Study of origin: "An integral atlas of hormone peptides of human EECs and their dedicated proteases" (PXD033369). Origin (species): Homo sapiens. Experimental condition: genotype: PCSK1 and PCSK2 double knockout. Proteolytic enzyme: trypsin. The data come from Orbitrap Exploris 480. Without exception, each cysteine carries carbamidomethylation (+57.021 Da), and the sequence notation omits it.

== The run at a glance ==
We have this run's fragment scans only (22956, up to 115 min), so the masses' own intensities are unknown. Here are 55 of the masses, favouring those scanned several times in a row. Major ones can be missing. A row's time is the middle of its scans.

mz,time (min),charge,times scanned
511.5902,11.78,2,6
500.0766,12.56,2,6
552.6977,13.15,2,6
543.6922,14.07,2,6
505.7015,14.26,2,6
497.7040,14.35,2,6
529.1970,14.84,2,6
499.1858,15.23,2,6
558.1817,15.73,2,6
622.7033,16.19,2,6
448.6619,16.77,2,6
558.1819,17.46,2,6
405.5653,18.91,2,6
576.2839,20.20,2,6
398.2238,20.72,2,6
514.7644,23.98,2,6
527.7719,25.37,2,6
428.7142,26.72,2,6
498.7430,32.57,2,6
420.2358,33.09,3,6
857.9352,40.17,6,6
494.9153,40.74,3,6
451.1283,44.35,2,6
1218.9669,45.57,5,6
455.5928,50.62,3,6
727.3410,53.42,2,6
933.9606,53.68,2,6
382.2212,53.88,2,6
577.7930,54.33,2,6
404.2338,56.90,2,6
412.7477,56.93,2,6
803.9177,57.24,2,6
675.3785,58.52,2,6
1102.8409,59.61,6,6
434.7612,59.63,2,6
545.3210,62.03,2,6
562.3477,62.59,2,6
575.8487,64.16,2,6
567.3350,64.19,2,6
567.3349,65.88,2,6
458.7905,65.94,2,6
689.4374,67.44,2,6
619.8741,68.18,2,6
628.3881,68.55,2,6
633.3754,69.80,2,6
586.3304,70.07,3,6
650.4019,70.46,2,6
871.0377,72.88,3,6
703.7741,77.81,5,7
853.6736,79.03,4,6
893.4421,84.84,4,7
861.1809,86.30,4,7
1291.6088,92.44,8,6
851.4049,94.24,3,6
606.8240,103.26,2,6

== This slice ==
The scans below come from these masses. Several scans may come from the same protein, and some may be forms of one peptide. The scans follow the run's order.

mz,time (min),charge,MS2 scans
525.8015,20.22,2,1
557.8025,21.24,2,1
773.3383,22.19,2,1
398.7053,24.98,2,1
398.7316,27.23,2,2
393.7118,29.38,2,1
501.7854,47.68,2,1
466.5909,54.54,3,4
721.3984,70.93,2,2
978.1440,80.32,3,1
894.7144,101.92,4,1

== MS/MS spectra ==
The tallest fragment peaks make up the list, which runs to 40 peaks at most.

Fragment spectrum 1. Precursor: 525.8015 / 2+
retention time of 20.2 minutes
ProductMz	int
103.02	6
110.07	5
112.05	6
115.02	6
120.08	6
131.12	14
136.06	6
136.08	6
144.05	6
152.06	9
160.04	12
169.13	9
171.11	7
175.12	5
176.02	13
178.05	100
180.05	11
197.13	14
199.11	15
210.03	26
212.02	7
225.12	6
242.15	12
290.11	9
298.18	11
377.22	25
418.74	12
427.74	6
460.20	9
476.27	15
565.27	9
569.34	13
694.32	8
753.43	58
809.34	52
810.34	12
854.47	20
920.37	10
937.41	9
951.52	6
Assigned peaks:
- y(1)+, 175.12
- y(5)+, 569.34
- y(7)+, 753.43
- y(7)++, 377.22
- y(8)+, 854.47
- y(8)++, 427.74
- y(9)+, 951.52
- y(9)++, 476.27
- b(2)+, 197.13
- b(3)+, 298.18
- y(8)-H2O++, 418.74
- a(2)+, 169.13
Interpretation: VPTPSPTPVR
Confidence in the match: 99%
Protein: BAR/IMD domain-containing adapter protein 2-like 1 (BAIAP2L1, Q9UHR4)

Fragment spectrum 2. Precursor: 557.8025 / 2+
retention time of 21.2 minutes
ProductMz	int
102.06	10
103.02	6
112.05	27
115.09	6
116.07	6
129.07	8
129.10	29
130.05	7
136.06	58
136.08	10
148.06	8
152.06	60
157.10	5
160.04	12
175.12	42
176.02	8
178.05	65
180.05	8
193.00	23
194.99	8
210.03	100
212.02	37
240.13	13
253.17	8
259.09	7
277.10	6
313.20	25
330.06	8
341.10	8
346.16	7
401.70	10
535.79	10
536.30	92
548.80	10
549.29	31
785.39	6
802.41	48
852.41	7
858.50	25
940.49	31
Assigned peaks: none made
Interpretation: none found

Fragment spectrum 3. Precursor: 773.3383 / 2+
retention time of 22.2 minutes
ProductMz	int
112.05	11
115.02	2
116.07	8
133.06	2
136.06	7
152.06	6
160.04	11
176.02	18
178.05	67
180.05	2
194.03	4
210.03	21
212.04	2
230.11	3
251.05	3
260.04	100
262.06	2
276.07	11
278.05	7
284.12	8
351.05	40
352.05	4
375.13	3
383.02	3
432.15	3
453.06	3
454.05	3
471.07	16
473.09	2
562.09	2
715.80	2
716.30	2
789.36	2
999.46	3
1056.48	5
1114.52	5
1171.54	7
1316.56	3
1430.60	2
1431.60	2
Assigned peaks:
- y(1)+, 116.07
- y(2)+, 230.11
- y(7)+, 789.36
- y(10)+, 1114.52
- y(11)+, 1171.54
- b(2)+, 276.07
- b(3)+, 375.13
- b(4)+, 432.15
- b(12)+, 1316.56
- b(13)+, 1430.60
- b(13)++, 715.80
- y(3)-NH3+, 284.12
- y(9)-H2O+, 999.46
- b(13)++ isotope, 716.30
- b(13)+ isotope, 1431.60
Interpretation: DCVGPEVEKACANP
Confidence in the match: 90%
Protein: Phosphoglycerate kinase 1 (PGK1, P00558)

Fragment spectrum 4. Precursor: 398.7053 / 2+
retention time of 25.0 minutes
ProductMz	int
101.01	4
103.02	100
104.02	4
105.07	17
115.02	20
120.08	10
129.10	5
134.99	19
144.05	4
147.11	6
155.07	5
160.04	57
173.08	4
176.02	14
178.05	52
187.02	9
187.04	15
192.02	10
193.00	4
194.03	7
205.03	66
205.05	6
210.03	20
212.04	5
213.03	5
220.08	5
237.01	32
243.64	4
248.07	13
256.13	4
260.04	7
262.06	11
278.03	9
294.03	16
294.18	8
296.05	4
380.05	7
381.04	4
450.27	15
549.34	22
Assigned peaks:
- y(1)+, 147.11
- y(2)+, 294.18
- y(4)+, 450.27
- y(5)+, 549.34
- b(2)+, 248.07
- y(1)-H2O+, 129.10
- a(2)+, 220.08
- imm. F, 120.08
Interpretation: SCVGVFK
Confidence in the match: 60%
Protein: Endoplasmic reticulum chaperone BiP (HSPA5, P11021), if the peptide is right

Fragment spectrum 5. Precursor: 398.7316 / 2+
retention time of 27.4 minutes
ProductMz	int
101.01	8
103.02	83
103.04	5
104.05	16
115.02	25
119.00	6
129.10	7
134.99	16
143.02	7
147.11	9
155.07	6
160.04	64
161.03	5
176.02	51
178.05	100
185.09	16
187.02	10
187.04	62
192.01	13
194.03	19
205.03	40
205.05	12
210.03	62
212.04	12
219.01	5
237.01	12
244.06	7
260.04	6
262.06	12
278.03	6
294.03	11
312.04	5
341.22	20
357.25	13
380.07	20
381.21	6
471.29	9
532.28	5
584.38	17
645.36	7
Assigned peaks:
- y(1)+, 147.11
- y(3)+, 357.25
- y(4)+, 471.29
- y(5)+, 584.38
- y(6)++, 341.22
- y(1)-H2O+, 129.10
- a(2)+, 185.09
Interpretation: DPLNPIK
Confidence in the match: 90%
Protein: Inorganic pyrophosphatase (PPA1, Q15181)

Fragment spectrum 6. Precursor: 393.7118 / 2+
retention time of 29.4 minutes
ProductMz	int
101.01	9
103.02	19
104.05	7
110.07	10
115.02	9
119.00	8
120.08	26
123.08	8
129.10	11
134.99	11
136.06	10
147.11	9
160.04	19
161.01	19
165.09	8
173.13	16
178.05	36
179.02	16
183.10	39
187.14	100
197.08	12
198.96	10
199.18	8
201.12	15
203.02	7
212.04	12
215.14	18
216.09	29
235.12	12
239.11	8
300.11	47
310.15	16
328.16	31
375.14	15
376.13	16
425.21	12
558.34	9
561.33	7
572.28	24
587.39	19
Assigned peaks:
- y(3)+, 328.16
- y(4)+, 425.21
- y(5)+, 572.28
- b(2)+, 215.14
- y(3)-H2O+, 310.15
- a(2)+, 187.14
- imm. H, 110.07
- imm. F, 120.08
Interpretation: TIFPHTA
Confidence in the match: 90%
Protein: BAR/IMD domain-containing adapter protein 2-like 1 (BAIAP2L1, Q9UHR4)

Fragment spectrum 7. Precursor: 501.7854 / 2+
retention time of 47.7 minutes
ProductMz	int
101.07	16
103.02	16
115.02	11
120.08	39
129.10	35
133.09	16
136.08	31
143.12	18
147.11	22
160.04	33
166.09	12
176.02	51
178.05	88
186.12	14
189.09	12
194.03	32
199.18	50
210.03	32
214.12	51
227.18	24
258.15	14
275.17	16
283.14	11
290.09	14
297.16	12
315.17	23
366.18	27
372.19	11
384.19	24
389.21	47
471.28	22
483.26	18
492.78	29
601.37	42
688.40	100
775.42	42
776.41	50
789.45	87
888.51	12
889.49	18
Assigned peaks:
- y(1)+, 147.11
- y(2)+, 275.17
- y(3)+, 389.21
- y(5)+, 601.37
- y(6)+, 688.40
- y(7)+, 789.45
- b(2)+, 214.12
- b(3)+, 315.17
- y(1)-H2O+, 129.10
- y(2)-NH3+, 258.15
- y(3)-NH3+, 372.19
- b(3)-H2O+, 297.16
- b(4)-H2O+, 384.19
- b(5)-H2O+, 483.26
- a(2)+, 186.12
- p-H2O++, 492.78
- internal-TS, 189.09
- imm. Q, 101.07
Interpretation: (+43.01)-GLTSVINQK
Confidence in the match: 90%
Protein: L-lactate dehydrogenase B chain (LDHB, P07195)

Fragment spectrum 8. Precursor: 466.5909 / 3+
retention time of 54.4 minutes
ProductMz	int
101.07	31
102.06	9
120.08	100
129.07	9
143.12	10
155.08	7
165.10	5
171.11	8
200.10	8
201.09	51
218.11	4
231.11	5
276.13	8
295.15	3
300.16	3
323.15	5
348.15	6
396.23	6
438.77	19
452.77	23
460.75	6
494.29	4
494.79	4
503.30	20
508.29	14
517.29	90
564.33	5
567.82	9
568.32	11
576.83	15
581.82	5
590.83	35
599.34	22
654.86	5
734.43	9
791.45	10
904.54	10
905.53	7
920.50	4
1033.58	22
Assigned peaks:
- y(2)+, 218.11
- b(2)+, 129.07
- b(4)+, 323.15
- b(6)+, 564.33
- b(8)+, 734.43
- b(9)+, 791.45
- b(9)++, 396.23
- b(10)+, 904.54
- b(10)++, 452.77
- b(11)+, 1033.58
- b(11)++, 517.29
- b(12)++, 590.83
- b(13)++, 654.86
- y(2)-H2O+, 200.10
- y(2)-NH3+, 201.09
- y(3)-NH3+, 348.15
- b(11)-H2O++, 508.29
- b(12)-H2O++, 581.82
- a(2)+, 101.07
- a(4)+, 295.15
- internal-LG-CO, 143.12
- internal-LG, 171.11
- internal-FQ, 276.13
- internal-GLE, 300.16
- imm. E, 102.06
- imm. F, 120.08
Interpretation: AGGHKLGLGLEFQA
Confidence in the match: 99%
Protein: Non-selective voltage-gated ion channel VDAC1 (VDAC1, P21796)

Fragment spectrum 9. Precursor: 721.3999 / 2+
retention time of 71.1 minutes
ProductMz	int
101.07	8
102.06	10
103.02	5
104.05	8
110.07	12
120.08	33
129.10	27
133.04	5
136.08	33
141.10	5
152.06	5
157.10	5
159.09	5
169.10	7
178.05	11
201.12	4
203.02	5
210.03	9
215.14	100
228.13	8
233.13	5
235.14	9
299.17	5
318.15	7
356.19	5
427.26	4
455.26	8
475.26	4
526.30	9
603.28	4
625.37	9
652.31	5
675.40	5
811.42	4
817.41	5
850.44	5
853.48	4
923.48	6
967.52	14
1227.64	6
Assigned peaks:
- y(2)+, 215.14
- y(4)+, 475.26
- y(7)+, 817.41
- b(2)+, 157.10
- b(3)+, 228.13
- b(4)+, 299.17
- b(5)+, 356.19
- b(6)+, 455.26
- b(7)+, 526.30
- b(8)+, 625.37
- b(10)+, 853.48
- b(11)+, 967.52
- b(13)+, 1227.64
- a(2)+, 129.10
- imm. Y, 136.08
Interpretation: GVAAGVAVLDNPYPV
Confidence in the match: 99%
Protein: Glutathione synthetase (GSS, P48637)

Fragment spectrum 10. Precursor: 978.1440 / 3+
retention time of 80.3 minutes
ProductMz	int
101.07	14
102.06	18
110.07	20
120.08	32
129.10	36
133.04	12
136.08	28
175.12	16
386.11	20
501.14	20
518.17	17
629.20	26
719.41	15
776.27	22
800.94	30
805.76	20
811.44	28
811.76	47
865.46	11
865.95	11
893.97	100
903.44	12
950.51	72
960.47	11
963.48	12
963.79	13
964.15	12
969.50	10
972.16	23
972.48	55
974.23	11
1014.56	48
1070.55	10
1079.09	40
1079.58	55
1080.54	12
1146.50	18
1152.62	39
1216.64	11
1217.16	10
Assigned peaks:
- y(1)+, 175.12
- y(12)++, 719.41
- y(13)++, 800.94
- y(14)++, 865.46
- y(15)++, 893.97
- y(16)++, 950.51
- y(17)++, 1014.56
- y(18)++, 1079.09
- y(19)++, 1152.62
- y(20)++, 1216.64
- b(3)+, 386.11
- b(4)+, 501.14
- b(5)+, 629.20
- b(6)+, 776.27
- b(9)+, 1146.50
- y(18)-NH3++, 1070.55
- p-NH3+++, 972.48
- internal-NCDQ, 518.17
- imm. Q, 101.07
- imm. E, 102.06
- imm. F, 120.08
- imm. C(cam), 133.04
- imm. Y, 136.08
Interpretation: (-17.03)-QNCDQFEKLGEYGFQNALIVRYTR
Confidence in the match: 90%
Protein: Albumin (ALB, P02769, Bos taurus), a common contaminant

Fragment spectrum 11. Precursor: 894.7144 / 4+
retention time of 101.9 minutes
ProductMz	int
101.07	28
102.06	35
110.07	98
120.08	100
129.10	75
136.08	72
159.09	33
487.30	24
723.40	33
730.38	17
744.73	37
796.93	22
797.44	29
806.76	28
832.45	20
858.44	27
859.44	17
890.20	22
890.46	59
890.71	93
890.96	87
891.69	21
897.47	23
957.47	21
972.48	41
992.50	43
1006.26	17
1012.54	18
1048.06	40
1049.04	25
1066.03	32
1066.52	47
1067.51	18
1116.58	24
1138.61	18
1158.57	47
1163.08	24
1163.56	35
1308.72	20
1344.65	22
Assigned peaks:
- y(5)+, 487.30
- y(7)+, 730.38
- y(8)+, 858.44
- y(9)+, 972.48
- y(10)+, 1158.57
- y(11)+, 1344.65
- y(18)++, 992.50
- y(19)++, 1066.03
- y(21)++, 1163.08
- b(9)+, 897.47
- b(11)+, 1138.61
- b(13)+, 1308.72
- b(14)++, 723.40
- b(15)++, 796.93
- b(16)++, 832.45
- b(20)++, 1012.54
- b(21)++, 1048.06
- b(22)++, 1116.58
- b(22)+++, 744.73
- b(23)+++, 806.76
- p-H2O++++, 890.20
- p-NH3++++, 890.46
- imm. Q, 101.07
- imm. E, 102.06
- imm. H, 110.07
- imm. F, 120.08
- imm. W, 159.09
- b(15)++ isotope, 797.44
- p-NH3++++ isotope, 890.71
- p-NH3++++ 2nd isotope, 890.96
Interpretation: (+42.01)-AGGAREVLTLQLGHFAGFVGAHWWNQQDAALGR
Confidence in the match: 90%
Protein: Protein misato homolog 1 (MSTO1, Q9BUK6)

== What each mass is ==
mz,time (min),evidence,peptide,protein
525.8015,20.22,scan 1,VPTPSPTPVR,BAIAP2L1
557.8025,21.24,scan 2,unknown,-
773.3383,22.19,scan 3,DCVGPEVEKACANP,PGK1
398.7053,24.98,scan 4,SCVGVFK (uncertain),"HSPA5, if the peptide is right"
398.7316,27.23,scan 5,DPLNPIK,PPA1
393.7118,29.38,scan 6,TIFPHTA,BAIAP2L1
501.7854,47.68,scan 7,(+43.01)-GLTSVINQK,LDHB
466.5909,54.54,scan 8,AGGHKLGLGLEFQA,VDAC1
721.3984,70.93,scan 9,GVAAGVAVLDNPYPV,GSS
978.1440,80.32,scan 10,(-17.03)-QNCDQFEKLGEYGFQNALIVRYTR,"ALB of Bos taurus, a contaminant"
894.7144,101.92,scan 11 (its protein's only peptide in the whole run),(+42.01)-AGGAREVLTLQLGHFAGFVGAHWWNQQDAALGR,MSTO1 (rests on one peptide)

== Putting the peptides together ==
- Scans 1 and 6: 2 peptides of BAR/IMD domain-containing adapter protein 2-like 1 (BAIAP2L1, Q9UHR4). These scans cover residues 346-352 and 410-419 of its 511 residues.